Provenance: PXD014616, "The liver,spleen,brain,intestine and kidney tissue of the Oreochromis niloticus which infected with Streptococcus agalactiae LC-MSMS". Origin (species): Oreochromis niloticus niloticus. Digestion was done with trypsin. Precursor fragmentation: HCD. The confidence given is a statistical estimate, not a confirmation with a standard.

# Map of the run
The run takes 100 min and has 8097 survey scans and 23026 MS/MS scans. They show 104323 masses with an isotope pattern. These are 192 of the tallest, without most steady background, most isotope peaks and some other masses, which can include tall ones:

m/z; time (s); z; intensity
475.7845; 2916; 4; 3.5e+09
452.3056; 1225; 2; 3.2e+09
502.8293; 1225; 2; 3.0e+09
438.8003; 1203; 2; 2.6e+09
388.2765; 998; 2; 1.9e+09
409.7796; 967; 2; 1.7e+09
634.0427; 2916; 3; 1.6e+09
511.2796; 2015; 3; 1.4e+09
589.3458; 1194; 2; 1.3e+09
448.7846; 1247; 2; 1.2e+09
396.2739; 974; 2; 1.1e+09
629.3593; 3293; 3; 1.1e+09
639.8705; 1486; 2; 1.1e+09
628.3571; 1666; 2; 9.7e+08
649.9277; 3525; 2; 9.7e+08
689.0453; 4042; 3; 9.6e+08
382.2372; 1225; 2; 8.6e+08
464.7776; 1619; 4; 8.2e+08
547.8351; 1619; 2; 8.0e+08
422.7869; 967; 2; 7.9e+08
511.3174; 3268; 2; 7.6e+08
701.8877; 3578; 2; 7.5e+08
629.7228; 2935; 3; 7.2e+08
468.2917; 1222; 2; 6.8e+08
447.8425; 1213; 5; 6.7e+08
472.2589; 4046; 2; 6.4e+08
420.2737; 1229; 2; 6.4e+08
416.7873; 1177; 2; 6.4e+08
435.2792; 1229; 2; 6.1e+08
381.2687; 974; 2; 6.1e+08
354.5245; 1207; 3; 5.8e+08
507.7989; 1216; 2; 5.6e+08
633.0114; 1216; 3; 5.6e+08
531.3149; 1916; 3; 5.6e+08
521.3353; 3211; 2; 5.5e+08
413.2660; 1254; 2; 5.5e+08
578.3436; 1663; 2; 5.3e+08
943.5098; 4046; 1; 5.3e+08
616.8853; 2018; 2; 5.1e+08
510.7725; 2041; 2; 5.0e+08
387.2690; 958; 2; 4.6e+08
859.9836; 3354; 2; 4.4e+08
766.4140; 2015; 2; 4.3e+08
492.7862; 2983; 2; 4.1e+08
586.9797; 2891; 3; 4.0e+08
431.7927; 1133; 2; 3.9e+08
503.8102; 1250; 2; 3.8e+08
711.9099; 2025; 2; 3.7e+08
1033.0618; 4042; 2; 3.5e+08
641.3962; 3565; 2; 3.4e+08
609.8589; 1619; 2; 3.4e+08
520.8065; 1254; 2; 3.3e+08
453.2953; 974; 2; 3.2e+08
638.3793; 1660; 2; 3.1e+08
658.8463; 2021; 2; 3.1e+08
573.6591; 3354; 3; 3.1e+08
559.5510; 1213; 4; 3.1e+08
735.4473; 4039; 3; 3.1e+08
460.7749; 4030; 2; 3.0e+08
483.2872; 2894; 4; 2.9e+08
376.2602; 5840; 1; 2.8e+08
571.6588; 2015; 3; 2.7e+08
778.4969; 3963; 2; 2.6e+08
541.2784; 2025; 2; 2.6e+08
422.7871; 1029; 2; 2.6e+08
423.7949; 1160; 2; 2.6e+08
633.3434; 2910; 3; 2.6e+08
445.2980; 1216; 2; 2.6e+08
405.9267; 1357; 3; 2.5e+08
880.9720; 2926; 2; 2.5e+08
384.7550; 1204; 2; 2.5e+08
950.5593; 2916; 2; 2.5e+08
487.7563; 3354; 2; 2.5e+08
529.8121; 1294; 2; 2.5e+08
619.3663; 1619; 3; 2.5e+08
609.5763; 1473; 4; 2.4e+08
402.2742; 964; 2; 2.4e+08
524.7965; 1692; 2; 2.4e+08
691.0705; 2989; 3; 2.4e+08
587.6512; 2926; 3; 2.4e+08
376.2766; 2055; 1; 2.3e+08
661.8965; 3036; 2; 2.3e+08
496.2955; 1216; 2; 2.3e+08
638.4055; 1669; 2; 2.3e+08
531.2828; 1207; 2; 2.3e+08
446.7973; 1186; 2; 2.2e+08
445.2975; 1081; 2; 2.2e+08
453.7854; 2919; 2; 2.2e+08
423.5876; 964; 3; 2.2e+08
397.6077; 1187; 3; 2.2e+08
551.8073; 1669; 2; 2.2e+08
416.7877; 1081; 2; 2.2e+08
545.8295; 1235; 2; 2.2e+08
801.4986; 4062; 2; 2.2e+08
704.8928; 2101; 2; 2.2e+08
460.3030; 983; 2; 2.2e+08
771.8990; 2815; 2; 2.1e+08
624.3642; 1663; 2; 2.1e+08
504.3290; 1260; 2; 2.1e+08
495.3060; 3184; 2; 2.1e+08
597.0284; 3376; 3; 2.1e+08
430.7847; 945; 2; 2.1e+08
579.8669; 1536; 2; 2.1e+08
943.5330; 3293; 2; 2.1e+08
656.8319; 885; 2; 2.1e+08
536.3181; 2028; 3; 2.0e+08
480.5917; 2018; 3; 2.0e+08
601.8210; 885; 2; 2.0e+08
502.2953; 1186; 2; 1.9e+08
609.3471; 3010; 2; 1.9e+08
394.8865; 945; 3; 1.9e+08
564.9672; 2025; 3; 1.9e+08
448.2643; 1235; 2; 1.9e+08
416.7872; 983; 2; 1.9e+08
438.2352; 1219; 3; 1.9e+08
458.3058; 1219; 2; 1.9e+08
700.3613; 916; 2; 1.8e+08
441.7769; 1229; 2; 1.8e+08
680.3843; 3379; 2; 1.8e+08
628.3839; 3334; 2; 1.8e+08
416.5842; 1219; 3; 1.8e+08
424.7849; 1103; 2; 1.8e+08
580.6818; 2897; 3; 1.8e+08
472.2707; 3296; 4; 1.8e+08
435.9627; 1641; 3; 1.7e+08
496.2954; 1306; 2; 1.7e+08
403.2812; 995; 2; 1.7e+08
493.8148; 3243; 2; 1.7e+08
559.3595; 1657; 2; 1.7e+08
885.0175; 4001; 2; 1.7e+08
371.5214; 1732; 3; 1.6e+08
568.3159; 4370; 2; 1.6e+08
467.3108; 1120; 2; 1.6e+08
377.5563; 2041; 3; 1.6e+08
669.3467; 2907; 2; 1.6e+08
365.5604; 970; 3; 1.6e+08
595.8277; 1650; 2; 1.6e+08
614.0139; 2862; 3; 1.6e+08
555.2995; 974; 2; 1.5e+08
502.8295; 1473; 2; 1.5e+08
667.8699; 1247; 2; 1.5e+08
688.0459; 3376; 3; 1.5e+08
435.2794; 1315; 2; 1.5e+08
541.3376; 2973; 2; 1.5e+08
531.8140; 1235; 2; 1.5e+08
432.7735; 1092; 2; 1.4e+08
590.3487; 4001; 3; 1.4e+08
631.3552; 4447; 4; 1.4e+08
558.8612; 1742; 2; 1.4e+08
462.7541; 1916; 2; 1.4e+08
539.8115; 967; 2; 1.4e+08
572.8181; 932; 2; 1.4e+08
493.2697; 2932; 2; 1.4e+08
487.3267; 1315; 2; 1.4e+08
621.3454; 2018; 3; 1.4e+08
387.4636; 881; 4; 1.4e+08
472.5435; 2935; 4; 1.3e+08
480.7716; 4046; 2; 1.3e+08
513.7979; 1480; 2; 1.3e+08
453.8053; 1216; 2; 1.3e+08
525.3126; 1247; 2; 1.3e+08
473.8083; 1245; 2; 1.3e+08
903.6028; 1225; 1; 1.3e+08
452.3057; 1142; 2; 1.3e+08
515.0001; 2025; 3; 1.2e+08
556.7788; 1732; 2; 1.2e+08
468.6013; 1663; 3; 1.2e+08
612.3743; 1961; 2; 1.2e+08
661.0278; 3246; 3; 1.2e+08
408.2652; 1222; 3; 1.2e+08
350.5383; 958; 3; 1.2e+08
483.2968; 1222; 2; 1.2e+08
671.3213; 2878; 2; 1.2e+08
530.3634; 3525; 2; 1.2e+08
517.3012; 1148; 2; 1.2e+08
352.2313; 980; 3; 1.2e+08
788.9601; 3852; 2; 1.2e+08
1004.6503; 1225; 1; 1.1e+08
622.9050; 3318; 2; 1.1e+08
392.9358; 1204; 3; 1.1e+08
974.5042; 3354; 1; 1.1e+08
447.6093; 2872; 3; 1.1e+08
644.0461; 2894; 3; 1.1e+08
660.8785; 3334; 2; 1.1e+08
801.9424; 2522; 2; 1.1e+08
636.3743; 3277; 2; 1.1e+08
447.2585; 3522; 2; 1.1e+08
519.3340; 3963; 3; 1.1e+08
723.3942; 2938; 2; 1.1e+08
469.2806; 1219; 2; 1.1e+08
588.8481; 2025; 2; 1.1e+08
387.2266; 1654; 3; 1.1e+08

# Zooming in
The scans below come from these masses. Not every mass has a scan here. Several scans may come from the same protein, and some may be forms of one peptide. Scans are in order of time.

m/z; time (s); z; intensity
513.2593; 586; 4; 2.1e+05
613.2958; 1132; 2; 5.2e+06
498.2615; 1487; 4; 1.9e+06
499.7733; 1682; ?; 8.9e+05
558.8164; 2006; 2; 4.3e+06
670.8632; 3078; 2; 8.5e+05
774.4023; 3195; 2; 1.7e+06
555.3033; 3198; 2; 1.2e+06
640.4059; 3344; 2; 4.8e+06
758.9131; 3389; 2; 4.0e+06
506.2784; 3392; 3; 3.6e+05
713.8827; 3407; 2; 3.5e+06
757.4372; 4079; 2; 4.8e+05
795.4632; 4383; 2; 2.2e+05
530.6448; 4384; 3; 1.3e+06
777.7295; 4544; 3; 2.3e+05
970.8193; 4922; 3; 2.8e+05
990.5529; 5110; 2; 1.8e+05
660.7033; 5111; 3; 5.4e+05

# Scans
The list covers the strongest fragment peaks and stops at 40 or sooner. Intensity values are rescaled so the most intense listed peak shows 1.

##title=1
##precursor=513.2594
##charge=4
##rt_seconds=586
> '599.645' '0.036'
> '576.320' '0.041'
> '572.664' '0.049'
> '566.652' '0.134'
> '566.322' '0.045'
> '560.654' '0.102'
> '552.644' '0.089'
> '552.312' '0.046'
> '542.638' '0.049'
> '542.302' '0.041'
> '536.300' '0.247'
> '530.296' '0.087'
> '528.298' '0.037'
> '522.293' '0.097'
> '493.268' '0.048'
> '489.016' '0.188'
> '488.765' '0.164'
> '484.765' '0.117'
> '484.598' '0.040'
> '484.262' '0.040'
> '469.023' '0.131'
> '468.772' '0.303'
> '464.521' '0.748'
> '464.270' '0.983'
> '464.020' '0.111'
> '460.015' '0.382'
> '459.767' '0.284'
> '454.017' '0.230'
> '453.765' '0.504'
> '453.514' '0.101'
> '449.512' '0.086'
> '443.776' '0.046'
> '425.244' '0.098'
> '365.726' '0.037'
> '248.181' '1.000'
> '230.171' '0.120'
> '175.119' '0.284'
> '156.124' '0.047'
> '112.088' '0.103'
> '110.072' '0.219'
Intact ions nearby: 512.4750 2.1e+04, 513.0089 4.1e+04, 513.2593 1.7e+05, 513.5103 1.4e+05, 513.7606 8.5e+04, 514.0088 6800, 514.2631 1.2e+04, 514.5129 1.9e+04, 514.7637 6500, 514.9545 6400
Proposed sequence: no peptide assigned

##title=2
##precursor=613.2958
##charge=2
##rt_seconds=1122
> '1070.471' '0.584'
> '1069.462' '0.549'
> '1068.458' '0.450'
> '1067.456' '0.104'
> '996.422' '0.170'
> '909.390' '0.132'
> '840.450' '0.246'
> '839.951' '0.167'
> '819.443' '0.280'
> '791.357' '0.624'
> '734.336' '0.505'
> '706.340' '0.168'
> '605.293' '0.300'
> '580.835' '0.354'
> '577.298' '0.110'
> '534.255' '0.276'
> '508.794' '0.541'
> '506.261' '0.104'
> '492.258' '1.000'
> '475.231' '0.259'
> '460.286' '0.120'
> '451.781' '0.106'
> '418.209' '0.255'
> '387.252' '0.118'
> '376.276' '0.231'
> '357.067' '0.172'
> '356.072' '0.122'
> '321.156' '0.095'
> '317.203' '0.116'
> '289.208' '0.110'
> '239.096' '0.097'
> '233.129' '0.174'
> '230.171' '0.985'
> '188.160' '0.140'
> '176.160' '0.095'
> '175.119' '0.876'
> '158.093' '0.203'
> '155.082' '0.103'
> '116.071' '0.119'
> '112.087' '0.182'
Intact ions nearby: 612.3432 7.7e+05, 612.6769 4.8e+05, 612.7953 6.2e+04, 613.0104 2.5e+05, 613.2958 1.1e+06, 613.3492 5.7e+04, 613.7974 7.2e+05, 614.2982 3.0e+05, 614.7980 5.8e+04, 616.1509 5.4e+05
Proposed sequence: [TMT6plex]-SGC[Carbamidomethyl]AEGPYR
Estimated probability: 99%
Fragment matches: Imm-R-NH3 at 112.087, int. GP at 155.082, y1-NH3 at 158.093, y1 at 175.119, whole tag at 230.171, a1 at 289.208, b1 at 317.203, y2-NH3 at 321.156, y3-NH3 at 418.209, y4-NH3 at 475.231, y4 at 492.258, a3 at 506.261, b3 at 534.255, a4 at 577.298, b4 at 605.293, a5 at 706.340, b5 at 734.336, b6 at 791.357, y8 at 909.390

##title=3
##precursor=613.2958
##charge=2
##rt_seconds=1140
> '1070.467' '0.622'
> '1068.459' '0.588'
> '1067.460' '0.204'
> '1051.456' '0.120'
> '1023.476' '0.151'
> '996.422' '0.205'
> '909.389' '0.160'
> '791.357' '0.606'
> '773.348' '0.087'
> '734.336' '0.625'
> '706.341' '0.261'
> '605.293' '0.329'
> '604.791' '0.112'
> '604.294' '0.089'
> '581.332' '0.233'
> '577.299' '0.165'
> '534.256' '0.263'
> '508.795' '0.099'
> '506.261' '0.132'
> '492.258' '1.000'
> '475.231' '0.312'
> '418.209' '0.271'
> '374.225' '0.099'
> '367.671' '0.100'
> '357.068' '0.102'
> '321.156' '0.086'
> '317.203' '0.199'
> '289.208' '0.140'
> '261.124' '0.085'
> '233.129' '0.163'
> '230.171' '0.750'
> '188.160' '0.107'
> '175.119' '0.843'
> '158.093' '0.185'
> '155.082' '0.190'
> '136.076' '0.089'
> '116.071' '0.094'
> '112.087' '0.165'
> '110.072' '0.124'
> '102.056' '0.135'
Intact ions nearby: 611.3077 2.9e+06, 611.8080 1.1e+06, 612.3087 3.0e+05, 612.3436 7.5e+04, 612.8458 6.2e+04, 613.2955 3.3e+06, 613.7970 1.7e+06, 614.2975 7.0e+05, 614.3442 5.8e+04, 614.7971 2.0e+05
The same precursor as scan 2 and at about the same time. Recurring here: that scan's b1, b3, b4, b5, b6, y1, y4 and y8.
Proposed sequence: [TMT6plex]-SGC[Carbamidomethyl]AEGPYR
Estimated probability: 99%
Fragment matches: Imm-E at 102.056, Imm-R-NH3 at 112.087, Imm-Y at 136.076, int. GP at 155.082, y1-NH3 at 158.093, y1 at 175.119, whole tag at 230.171, int. PY-CO at 233.129, int. PY at 261.124, a1 at 289.208, b1 at 317.203, y2-NH3 at 321.156, b2 at 374.225, y3-NH3 at 418.209, y4-NH3 at 475.231, y4 at 492.258, a3 at 506.261, b3 at 534.256, a4 at 577.299, parent-H2O²⁺ at 604.294, parent-H2O²⁺ 13C at 604.791, b4 at 605.293, a5 at 706.341, b5 at 734.336, b6-H2O at 773.348, b6 at 791.357, y8 at 909.389

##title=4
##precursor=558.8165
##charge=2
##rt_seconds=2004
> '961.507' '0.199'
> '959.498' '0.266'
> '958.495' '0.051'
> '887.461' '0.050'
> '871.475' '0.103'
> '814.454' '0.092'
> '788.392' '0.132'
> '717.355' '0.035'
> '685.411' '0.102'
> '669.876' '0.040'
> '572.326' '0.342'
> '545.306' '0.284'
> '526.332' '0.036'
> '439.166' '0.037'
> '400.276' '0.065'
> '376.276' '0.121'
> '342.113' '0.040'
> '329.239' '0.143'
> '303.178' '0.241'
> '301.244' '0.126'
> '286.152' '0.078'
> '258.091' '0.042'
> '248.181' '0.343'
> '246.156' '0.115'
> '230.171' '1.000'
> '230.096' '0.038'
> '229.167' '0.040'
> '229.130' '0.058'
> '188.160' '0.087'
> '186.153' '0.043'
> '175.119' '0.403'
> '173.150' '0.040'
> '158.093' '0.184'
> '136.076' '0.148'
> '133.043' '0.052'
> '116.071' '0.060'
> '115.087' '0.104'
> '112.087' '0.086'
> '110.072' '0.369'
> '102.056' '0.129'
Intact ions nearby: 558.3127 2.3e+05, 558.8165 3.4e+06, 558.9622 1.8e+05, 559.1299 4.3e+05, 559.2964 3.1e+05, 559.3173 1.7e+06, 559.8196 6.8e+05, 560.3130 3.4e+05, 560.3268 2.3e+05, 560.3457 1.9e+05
Proposed sequence: [TMT6plex]-VAGDLEGAR
Estimated probability: 99%
Fragment matches: Imm-E at 102.056, Imm-R-NH3 at 112.087, y1-NH3 at 158.093, y1 at 175.119, y2-NH3 at 229.130, whole tag at 230.171, y2 at 246.156, y3-NH3 at 286.152, a1 at 301.244, y3 at 303.178, b1 at 329.239, b2 at 400.276, y5 at 545.306, b4 at 572.326, b5 at 685.411, y7 at 717.355, y8 at 788.392, b6 at 814.454, b7 at 871.475

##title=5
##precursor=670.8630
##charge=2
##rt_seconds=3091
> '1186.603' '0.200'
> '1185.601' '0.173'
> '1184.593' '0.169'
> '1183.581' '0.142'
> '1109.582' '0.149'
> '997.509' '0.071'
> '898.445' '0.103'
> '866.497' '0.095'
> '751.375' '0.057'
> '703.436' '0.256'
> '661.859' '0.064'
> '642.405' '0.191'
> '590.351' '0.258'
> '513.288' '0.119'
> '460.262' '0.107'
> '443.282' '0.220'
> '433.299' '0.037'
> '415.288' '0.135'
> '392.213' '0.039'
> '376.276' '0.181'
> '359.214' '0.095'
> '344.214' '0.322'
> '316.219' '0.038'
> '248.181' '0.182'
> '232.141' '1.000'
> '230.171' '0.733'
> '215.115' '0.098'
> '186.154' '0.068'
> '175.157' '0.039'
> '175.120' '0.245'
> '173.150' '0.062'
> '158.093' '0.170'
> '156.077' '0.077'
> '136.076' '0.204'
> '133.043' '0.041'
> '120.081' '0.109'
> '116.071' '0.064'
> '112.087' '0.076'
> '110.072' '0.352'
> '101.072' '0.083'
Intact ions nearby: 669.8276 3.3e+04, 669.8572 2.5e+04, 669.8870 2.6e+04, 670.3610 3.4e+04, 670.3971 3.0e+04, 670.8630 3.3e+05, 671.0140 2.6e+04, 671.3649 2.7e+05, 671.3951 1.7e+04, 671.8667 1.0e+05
Proposed sequence: [TMT6plex]-NVFLYQDGR
Estimated probability: 99%
Fragment matches: Imm-Q at 101.072, Imm-R-NH3 at 112.087, Imm-F at 120.081, Imm-Y at 136.076, y1-NH3 at 158.093, y1 at 175.120, y2-NH3 at 215.115, whole tag at 230.171, y2 at 232.141, a1 at 316.219, b1 at 344.214, a2 at 415.288, b2 at 443.282, b3 at 590.351, parent-H2O²⁺ at 661.859, b4 at 703.436, y6 at 751.375, b5 at 866.497, y7 at 898.445, y8 at 997.509, b7 at 1109.582

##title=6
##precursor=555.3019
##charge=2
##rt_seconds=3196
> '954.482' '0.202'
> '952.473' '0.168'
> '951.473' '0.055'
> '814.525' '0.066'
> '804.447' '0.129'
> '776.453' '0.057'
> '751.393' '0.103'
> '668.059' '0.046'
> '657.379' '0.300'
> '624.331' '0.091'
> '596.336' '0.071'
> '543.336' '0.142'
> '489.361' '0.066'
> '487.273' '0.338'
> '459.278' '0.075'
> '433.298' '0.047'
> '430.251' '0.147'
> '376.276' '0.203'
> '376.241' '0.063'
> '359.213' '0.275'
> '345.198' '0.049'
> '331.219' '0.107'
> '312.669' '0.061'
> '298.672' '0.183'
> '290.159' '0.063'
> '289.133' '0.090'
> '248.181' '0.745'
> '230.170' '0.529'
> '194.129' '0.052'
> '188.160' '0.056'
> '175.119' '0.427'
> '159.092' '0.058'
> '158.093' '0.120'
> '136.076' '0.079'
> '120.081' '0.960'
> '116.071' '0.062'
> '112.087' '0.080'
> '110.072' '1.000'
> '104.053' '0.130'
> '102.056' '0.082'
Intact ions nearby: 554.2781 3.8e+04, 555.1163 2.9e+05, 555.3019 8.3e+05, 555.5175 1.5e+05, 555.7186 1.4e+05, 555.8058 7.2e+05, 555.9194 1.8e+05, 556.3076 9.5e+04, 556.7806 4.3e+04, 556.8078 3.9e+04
Proposed sequence: [TMT6plex]-EALNFMR
Estimated probability: 99%
Fragment matches: Imm-E at 102.056, Imm-M at 104.053, Imm-R-NH3 at 112.087, Imm-F at 120.081, y1-NH3 at 158.093, y1 at 175.119, whole tag at 230.170, y2-NH3 at 289.133, a1 at 331.219, b1 at 359.213, b2 at 430.251, b3 at 543.336, b4 at 657.379, y6 at 751.393, a5 at 776.453, b5 at 804.447

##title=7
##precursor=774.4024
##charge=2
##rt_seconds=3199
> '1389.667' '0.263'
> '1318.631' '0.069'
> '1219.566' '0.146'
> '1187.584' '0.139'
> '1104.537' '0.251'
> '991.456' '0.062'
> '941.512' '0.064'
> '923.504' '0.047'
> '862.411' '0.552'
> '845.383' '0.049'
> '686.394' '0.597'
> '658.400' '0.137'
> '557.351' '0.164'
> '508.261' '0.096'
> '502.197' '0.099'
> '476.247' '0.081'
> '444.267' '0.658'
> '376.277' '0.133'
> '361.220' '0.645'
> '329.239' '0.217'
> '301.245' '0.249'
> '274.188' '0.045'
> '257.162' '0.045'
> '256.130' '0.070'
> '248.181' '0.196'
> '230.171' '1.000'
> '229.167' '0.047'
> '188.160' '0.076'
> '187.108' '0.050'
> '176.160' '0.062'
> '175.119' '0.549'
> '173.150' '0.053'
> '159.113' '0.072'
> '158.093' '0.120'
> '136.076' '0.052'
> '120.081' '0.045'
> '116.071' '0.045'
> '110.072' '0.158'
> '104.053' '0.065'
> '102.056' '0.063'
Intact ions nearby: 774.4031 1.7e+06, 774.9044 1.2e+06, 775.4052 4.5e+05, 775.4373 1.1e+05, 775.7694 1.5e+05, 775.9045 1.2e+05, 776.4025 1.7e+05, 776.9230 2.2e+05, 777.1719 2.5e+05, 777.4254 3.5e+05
Proposed sequence: [TMT6plex]-VDLEPGTMDSVR
Estimated probability: 99%
Fragment matches: Imm-E at 102.056, Imm-M at 104.053, y1-NH3 at 158.093, int. SV-CO at 159.113, y1 at 175.119, int. SV at 187.108, whole tag at 230.171, int. PGT at 256.130, y2-NH3 at 257.162, y2 at 274.188, a1 at 301.245, b1 at 329.239, y3 at 361.220, b2 at 444.267, y4 at 476.247, int. PGTMD at 502.197, b3 at 557.351, a4 at 658.400, b4 at 686.394, y8-NH3 at 845.383, y8 at 862.411, b7-H2O at 923.504, b7 at 941.512, y9 at 991.456, y10 at 1104.537, b9 at 1187.584, y11 at 1219.566

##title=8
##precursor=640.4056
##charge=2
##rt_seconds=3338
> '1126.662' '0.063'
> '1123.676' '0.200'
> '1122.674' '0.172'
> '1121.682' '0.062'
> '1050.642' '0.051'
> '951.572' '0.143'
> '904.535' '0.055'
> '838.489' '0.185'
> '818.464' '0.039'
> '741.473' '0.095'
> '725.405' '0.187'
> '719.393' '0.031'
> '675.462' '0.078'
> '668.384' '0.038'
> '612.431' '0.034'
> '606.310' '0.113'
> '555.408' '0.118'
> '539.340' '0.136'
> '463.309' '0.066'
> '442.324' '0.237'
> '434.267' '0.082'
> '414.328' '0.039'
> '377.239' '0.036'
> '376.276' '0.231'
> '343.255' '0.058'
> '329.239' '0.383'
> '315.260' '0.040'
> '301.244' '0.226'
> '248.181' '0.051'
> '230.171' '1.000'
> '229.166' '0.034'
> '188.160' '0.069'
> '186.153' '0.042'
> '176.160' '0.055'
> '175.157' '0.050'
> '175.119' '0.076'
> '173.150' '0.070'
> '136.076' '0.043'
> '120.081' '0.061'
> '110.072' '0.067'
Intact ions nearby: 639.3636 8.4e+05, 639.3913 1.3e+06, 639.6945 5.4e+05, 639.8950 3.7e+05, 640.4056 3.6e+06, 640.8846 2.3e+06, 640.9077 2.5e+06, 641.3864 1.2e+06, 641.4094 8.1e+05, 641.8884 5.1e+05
Proposed sequence: [TMT6plex]-VILGEYK[TMT6plex]
Estimated probability: 99%
Fragment matches: Imm-Y at 136.076, whole tag at 230.171, a1 at 301.244, b1 at 329.239, y1 at 376.276, a2 at 414.328, b2 at 442.324, y2 at 539.340, b3 at 555.408, b4 at 612.431, y3 at 668.384, y4 at 725.405, b5 at 741.473, y5 at 838.489, b6 at 904.535, y6 at 951.572

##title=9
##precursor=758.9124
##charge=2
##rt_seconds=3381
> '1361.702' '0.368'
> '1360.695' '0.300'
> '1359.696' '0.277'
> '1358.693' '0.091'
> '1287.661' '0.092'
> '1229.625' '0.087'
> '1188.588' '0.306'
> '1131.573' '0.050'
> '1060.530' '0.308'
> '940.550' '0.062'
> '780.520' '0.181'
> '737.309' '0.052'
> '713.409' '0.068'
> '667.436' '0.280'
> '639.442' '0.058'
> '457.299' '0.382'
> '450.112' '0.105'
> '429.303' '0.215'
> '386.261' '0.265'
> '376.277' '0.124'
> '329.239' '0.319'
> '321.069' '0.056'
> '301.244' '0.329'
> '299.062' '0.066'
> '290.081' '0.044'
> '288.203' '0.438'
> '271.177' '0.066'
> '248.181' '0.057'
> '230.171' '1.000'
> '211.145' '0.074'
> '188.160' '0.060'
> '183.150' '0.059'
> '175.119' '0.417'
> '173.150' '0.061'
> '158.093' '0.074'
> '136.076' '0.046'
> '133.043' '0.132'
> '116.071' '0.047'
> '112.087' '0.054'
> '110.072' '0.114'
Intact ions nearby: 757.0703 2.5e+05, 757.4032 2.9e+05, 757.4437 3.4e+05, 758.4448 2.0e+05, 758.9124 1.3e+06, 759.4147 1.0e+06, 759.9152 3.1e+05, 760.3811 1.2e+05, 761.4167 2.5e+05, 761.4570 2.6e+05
Proposed sequence: [TMT6plex]-VGAPLIC[Carbamidomethyl]C[Carbamidomethyl]EIR
Estimated probability: 99%
Fragment matches: Imm-R-NH3 at 112.087, Imm-C(cam) at 133.043, y1-NH3 at 158.093, y1 at 175.119, int. PL-CO at 183.150, int. PL at 211.145, whole tag at 230.171, y2-NH3 at 271.177, y2 at 288.203, int. C[Carbamidomethyl]E at 290.081, a1 at 301.244, int. C[Carbamidomethyl]C[Carbamidomethyl] at 321.069, b1 at 329.239, b2 at 386.261, a3 at 429.303, int. C[Carbamidomethyl]C[Carbamidomethyl]E at 450.112, b3 at 457.299, a5 at 639.442, b5 at 667.436, y5 at 737.309, b6 at 780.520, b7 at 940.550, y8 at 1060.530, y9 at 1131.573, y10 at 1188.588, b9 at 1229.625

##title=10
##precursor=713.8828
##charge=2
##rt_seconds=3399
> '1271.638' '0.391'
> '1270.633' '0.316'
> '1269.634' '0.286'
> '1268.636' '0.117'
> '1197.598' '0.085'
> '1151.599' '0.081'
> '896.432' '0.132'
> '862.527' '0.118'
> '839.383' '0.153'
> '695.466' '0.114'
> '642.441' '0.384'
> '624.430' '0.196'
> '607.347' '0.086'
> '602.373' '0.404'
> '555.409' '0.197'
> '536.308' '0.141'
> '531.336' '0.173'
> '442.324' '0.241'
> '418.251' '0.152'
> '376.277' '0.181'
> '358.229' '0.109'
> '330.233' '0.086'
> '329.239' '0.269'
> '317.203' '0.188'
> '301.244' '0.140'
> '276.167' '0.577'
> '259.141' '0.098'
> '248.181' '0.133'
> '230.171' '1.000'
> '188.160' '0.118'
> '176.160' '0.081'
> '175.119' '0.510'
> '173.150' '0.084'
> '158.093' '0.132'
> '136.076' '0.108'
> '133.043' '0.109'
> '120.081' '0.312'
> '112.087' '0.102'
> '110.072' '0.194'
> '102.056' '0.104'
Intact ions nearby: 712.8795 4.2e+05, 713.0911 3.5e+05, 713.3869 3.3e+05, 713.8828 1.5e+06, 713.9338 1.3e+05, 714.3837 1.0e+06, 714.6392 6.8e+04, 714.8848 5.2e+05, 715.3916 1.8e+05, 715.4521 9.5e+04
Proposed sequence: [TMT6plex]-STIAIFC[Carbamidomethyl]ETR
Estimated probability: 99%
Fragment matches: Imm-E at 102.056, Imm-R-NH3 at 112.087, Imm-F at 120.081, Imm-C(cam) at 133.043, y1-NH3 at 158.093, y1 at 175.119, whole tag at 230.171, y2-NH3 at 259.141, y2 at 276.167, b1 at 317.203, b2 at 418.251, b3 at 531.336, b4 at 602.373, b6 at 862.527, y7 at 896.432, b8 at 1151.599

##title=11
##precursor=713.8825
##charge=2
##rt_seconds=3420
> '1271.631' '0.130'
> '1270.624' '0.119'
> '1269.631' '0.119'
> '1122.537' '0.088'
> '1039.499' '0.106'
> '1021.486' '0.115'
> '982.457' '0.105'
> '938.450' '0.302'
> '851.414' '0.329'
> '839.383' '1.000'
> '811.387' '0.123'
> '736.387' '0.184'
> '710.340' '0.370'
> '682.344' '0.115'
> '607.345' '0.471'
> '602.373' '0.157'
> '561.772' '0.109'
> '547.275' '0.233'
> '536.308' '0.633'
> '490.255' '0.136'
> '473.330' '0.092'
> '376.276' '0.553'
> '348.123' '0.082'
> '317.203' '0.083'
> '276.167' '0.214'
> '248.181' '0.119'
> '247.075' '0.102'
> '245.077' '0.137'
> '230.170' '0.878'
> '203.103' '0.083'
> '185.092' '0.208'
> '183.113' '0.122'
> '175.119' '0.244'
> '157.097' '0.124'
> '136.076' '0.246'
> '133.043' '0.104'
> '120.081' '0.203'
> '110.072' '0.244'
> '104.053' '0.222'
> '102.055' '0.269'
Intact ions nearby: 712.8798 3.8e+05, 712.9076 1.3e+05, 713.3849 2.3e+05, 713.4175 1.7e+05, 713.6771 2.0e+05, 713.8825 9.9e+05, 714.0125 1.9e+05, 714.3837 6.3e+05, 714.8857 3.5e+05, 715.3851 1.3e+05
The same precursor as scan 10 and at about the same time. Shared peaks include that scan's b1, b4, y1 and y2.
Proposed sequence: [TMT6plex]-STIAIFC[Carbamidomethyl]ETR
Estimated probability: 90%
Fragment matches: Imm-E at 102.055, Imm-F at 120.081, Imm-C(cam) at 133.043, y1 at 175.119, whole tag at 230.170, y2 at 276.167, b1 at 317.203, y9-NH3²⁺ at 547.275, b4 at 602.373

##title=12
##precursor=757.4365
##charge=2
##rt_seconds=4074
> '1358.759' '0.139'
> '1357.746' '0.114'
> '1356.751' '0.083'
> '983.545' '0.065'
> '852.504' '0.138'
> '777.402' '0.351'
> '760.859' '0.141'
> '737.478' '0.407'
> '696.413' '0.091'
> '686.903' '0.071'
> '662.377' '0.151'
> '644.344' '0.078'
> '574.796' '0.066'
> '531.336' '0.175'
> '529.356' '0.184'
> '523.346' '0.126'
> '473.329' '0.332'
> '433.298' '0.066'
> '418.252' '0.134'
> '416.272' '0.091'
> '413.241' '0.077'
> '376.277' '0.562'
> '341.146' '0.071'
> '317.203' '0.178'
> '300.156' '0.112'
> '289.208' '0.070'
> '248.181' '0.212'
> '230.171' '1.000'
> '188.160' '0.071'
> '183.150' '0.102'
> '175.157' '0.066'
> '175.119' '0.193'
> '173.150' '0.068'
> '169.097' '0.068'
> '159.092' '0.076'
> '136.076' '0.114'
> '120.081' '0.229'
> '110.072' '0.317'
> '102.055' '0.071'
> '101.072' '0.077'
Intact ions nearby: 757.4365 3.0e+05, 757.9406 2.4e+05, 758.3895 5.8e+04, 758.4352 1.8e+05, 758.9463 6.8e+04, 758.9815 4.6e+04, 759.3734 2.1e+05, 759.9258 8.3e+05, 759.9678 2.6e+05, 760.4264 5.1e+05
Proposed sequence: [TMT6plex]-STLMN[Deamidated]TLFK[TMT6plex]
Estimated probability: 90%
Fragment matches: Imm-F at 120.081, whole tag at 230.171, a1 at 289.208, b1 at 317.203, y1 at 376.277, b2 at 418.252, y2 at 523.346, b3 at 531.336, b4 at 662.377, y4 at 737.478, b5 at 777.402, y5 at 852.504, y6 at 983.545

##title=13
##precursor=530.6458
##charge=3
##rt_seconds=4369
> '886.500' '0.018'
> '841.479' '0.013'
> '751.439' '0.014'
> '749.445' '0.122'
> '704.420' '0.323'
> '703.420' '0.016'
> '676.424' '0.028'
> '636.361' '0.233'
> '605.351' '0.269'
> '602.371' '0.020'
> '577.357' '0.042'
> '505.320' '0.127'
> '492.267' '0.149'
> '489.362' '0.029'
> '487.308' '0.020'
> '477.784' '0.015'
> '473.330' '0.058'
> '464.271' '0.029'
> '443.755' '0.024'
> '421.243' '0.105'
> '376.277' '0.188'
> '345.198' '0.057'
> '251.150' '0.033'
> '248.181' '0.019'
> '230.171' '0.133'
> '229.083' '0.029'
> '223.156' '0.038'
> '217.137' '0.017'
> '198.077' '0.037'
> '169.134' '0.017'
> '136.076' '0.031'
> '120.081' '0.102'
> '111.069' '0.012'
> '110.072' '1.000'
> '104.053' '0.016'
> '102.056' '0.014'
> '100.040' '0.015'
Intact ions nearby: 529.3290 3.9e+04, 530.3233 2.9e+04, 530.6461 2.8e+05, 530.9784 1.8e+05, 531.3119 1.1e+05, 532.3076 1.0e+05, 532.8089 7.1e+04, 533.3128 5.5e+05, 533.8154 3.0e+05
Proposed sequence: [TMT6plex]-DFIVHLMEK[TMT6plex]
Estimated probability: 99%
Fragment matches: Imm-E at 102.056, Imm-M at 104.053, Imm-H at 110.072, Imm-F at 120.081, int. HL-CO at 223.156, whole tag at 230.171, int. HL at 251.150, b1 at 345.198, y1 at 376.277, b5²⁺ at 421.243, y5²⁺ at 443.755, a2 at 464.271, b6²⁺ at 477.784, y2-H2O at 487.308, b2 at 492.267, y2 at 505.320, a3 at 577.357, b3 at 605.351, y3 at 636.361, a4 at 676.424, b4 at 704.420, y4 at 749.445, b5 at 841.479, y5 at 886.500

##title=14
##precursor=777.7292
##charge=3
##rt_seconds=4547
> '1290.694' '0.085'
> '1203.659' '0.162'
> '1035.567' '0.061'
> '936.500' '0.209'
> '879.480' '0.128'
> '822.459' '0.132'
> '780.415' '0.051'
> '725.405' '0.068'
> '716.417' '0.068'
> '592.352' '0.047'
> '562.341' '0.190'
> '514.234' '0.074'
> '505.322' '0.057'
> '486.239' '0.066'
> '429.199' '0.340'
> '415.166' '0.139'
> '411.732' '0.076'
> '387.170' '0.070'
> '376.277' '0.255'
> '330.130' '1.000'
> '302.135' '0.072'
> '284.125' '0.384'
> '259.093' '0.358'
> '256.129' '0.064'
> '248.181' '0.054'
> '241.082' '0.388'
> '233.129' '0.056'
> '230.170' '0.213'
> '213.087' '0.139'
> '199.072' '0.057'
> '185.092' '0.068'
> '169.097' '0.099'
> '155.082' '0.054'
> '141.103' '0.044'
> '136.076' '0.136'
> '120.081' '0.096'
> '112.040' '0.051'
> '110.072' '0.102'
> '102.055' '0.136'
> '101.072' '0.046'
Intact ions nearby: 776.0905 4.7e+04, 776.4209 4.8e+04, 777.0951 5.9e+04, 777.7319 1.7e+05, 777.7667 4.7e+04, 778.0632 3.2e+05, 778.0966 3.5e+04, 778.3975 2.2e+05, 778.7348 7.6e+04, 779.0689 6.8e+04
Proposed sequence: [Acetyl]-SEAVVPDAMVSPAVGGPYGEK[TMT6plex]
Estimated probability: 99%
Fragment matches: a1 at 102.055, Imm-Y at 136.076, int. PA-CO at 141.103, int. GP at 155.082, int. PA at 169.097, int. SP at 185.092, int. PD at 213.087, whole tag at 230.170, b2-H2O at 241.082, int. SPA at 256.129, b2 at 259.093, int. PDA at 284.125, a3 at 302.135, b3 at 330.130, y1 at 376.277, y5²⁺ at 411.732, int. PDAM at 415.166, b4 at 429.199, y2 at 505.322, int. PDAMV at 514.234, y3 at 562.341, y4 at 725.405, y5 at 822.459, y6 at 879.480, y7 at 936.500, y8 at 1035.567, y10 at 1203.659, y11 at 1290.694

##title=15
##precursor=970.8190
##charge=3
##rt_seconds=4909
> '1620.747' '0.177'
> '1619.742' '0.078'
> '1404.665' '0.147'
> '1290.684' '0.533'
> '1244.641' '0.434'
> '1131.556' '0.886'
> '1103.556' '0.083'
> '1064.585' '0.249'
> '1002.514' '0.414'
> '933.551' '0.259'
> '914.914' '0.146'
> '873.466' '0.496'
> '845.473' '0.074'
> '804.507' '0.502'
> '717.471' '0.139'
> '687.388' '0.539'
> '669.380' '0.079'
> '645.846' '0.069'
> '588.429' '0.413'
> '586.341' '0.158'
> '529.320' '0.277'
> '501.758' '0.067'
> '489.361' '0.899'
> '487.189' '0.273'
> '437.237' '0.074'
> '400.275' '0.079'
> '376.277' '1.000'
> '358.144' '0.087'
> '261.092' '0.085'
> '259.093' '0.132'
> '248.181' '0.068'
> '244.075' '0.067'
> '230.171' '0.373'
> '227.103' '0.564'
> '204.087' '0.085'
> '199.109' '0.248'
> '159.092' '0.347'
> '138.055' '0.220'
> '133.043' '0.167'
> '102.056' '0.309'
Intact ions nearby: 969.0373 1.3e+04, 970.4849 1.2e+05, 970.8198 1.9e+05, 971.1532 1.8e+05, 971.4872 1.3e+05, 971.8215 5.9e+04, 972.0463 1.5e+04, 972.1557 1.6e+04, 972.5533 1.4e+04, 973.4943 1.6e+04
Proposed sequence: [TMT6plex]-GIEGTWEEIC[Carbamidomethyl]TNPEMESEVLK[TMT6plex] via the M+1 peak
Estimated probability: 95%
Other candidates: [TMT6plex]-GIEGTWEEIC[Carbamidomethyl]TN[Deamidated]PEMESEVLK[TMT6plex] (5%)
Fragment matches, taking the likeliest candidate: Imm-E at 102.056, Imm-C(cam) at 133.043, Imm-W at 159.092, int. PE-CO at 199.109, int. PE at 227.103, whole tag at 230.171, int. EE at 259.093, int. EM at 261.092, int. PEM at 358.144, y1 at 376.277, b2 at 400.275, int. PEME at 487.189, y2 at 489.361, b3 at 529.320, b4 at 586.341, y3 at 588.429, y9²⁺ at 645.846, b5-H2O at 669.380, b5 at 687.388, y4 at 717.471, y5 at 804.507, a6 at 845.473, b6 at 873.466, y6 at 933.551, b7 at 1002.514, y7 at 1064.585, a8 at 1103.556, b8 at 1131.556, b9 at 1244.641, y9 at 1290.684, b10 at 1404.665, b12 at 1619.742, b12 13C at 1620.747

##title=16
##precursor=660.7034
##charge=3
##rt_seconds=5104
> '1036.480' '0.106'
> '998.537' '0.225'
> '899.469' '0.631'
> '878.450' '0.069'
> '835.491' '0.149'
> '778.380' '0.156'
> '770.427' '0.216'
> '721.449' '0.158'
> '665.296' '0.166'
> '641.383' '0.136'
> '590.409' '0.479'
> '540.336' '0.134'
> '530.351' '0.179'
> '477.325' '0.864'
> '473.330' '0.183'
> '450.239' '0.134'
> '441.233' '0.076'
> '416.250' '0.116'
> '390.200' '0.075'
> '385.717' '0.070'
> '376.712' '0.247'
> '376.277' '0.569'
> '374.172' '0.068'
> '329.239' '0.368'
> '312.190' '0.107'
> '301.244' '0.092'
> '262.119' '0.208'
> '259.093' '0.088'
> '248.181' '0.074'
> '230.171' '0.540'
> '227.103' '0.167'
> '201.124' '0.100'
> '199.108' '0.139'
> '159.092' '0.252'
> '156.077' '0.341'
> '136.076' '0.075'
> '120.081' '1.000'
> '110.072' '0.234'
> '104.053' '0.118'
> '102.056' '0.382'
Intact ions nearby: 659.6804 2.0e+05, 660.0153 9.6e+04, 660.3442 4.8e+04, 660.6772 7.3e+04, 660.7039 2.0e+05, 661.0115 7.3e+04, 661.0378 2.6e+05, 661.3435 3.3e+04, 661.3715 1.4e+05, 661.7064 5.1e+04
Proposed sequence: [TMT6plex]-VPNTEEVFNMLTK[TMT6plex]
Estimated probability: 99%
Fragment matches: Imm-E at 102.056, Imm-M at 104.053, Imm-F at 120.081, whole tag at 230.171, int. EE at 259.093, int. FN at 262.119, a1 at 301.244, b1 at 329.239, y1 at 376.277, y2 at 477.325, b3 at 540.336, y3 at 590.409, b4 at 641.383, y4 at 721.449, b5 at 770.427, y5 at 835.491, b6 at 899.469, b7 at 998.537

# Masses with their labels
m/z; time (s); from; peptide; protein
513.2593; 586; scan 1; unknown; -
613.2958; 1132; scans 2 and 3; [TMT6plex]-SGC[Carbamidomethyl]AEGPYR; ACSL4
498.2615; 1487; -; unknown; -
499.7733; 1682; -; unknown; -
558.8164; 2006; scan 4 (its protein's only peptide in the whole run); [TMT6plex]-VAGDLEGAR; Interferon-induced transmembrane protein 1-like (A0A669EYD4) (rests on one peptide)
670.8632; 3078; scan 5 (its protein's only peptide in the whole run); [TMT6plex]-NVFLYQDGR; Butyrophilin-like protein 2 (A0A669BNT2) (rests on one peptide)
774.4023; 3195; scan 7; [TMT6plex]-VDLEPGTMDSVR; tubb4bl
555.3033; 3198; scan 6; [TMT6plex]-EALNFMR; SUPT6H
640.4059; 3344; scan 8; [TMT6plex]-VILGEYK[TMT6plex]; ACSL4
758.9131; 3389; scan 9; [TMT6plex]-VGAPLIC[Carbamidomethyl]C[Carbamidomethyl]EIR; ACSL4
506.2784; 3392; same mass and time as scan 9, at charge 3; [TMT6plex]-VGAPLIC[Carbamidomethyl]C[Carbamidomethyl]EIR; ACSL4
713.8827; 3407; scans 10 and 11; [TMT6plex]-STIAIFC[Carbamidomethyl]ETR; ACSL4
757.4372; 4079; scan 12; [TMT6plex]-STLMN[Deamidated]TLFK[TMT6plex]; SEPTIN9
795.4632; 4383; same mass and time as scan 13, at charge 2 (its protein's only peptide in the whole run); [TMT6plex]-DFIVHLMEK[TMT6plex]; CAMK1 (rests on one peptide)
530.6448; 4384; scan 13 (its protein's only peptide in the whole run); [TMT6plex]-DFIVHLMEK[TMT6plex]; CAMK1 (rests on one peptide)
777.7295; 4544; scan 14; [Acetyl]-SEAVVPDAMVSPAVGGPYGEK[TMT6plex]; SEPTIN9
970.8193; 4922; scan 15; [TMT6plex]-GIEGTWEEIC[Carbamidomethyl]TNPEMESEVLK[TMT6plex] via the M+1 peak; ACSL4
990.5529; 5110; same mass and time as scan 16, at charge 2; [TMT6plex]-VPNTEEVFNMLTK[TMT6plex]; SUPT6H
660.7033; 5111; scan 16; [TMT6plex]-VPNTEEVFNMLTK[TMT6plex]; SUPT6H

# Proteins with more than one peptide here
- Scans 2, 3, 8, 9, 10, 11 and 15: 5 peptides of long-chain-fatty-acid--CoA ligase (ACSL4, A0A669B2N7). These scans cover residues 54-62, 120-126, 153-162, 500-510 and 642-662 of its 722 residues.
- Scans 6 and 16: 2 peptides of Transcription elongation factor SPT6 (SUPT6H, I3JDI4). These scans cover residues 348-354 and 1132-1144 of its 1747 residues.
- Scans 12 and 14: 2 peptides of Septin 9a (SEPTIN9, A0A669CNH7). These scans cover residues 281-301 and 345-353 of its 621 residues.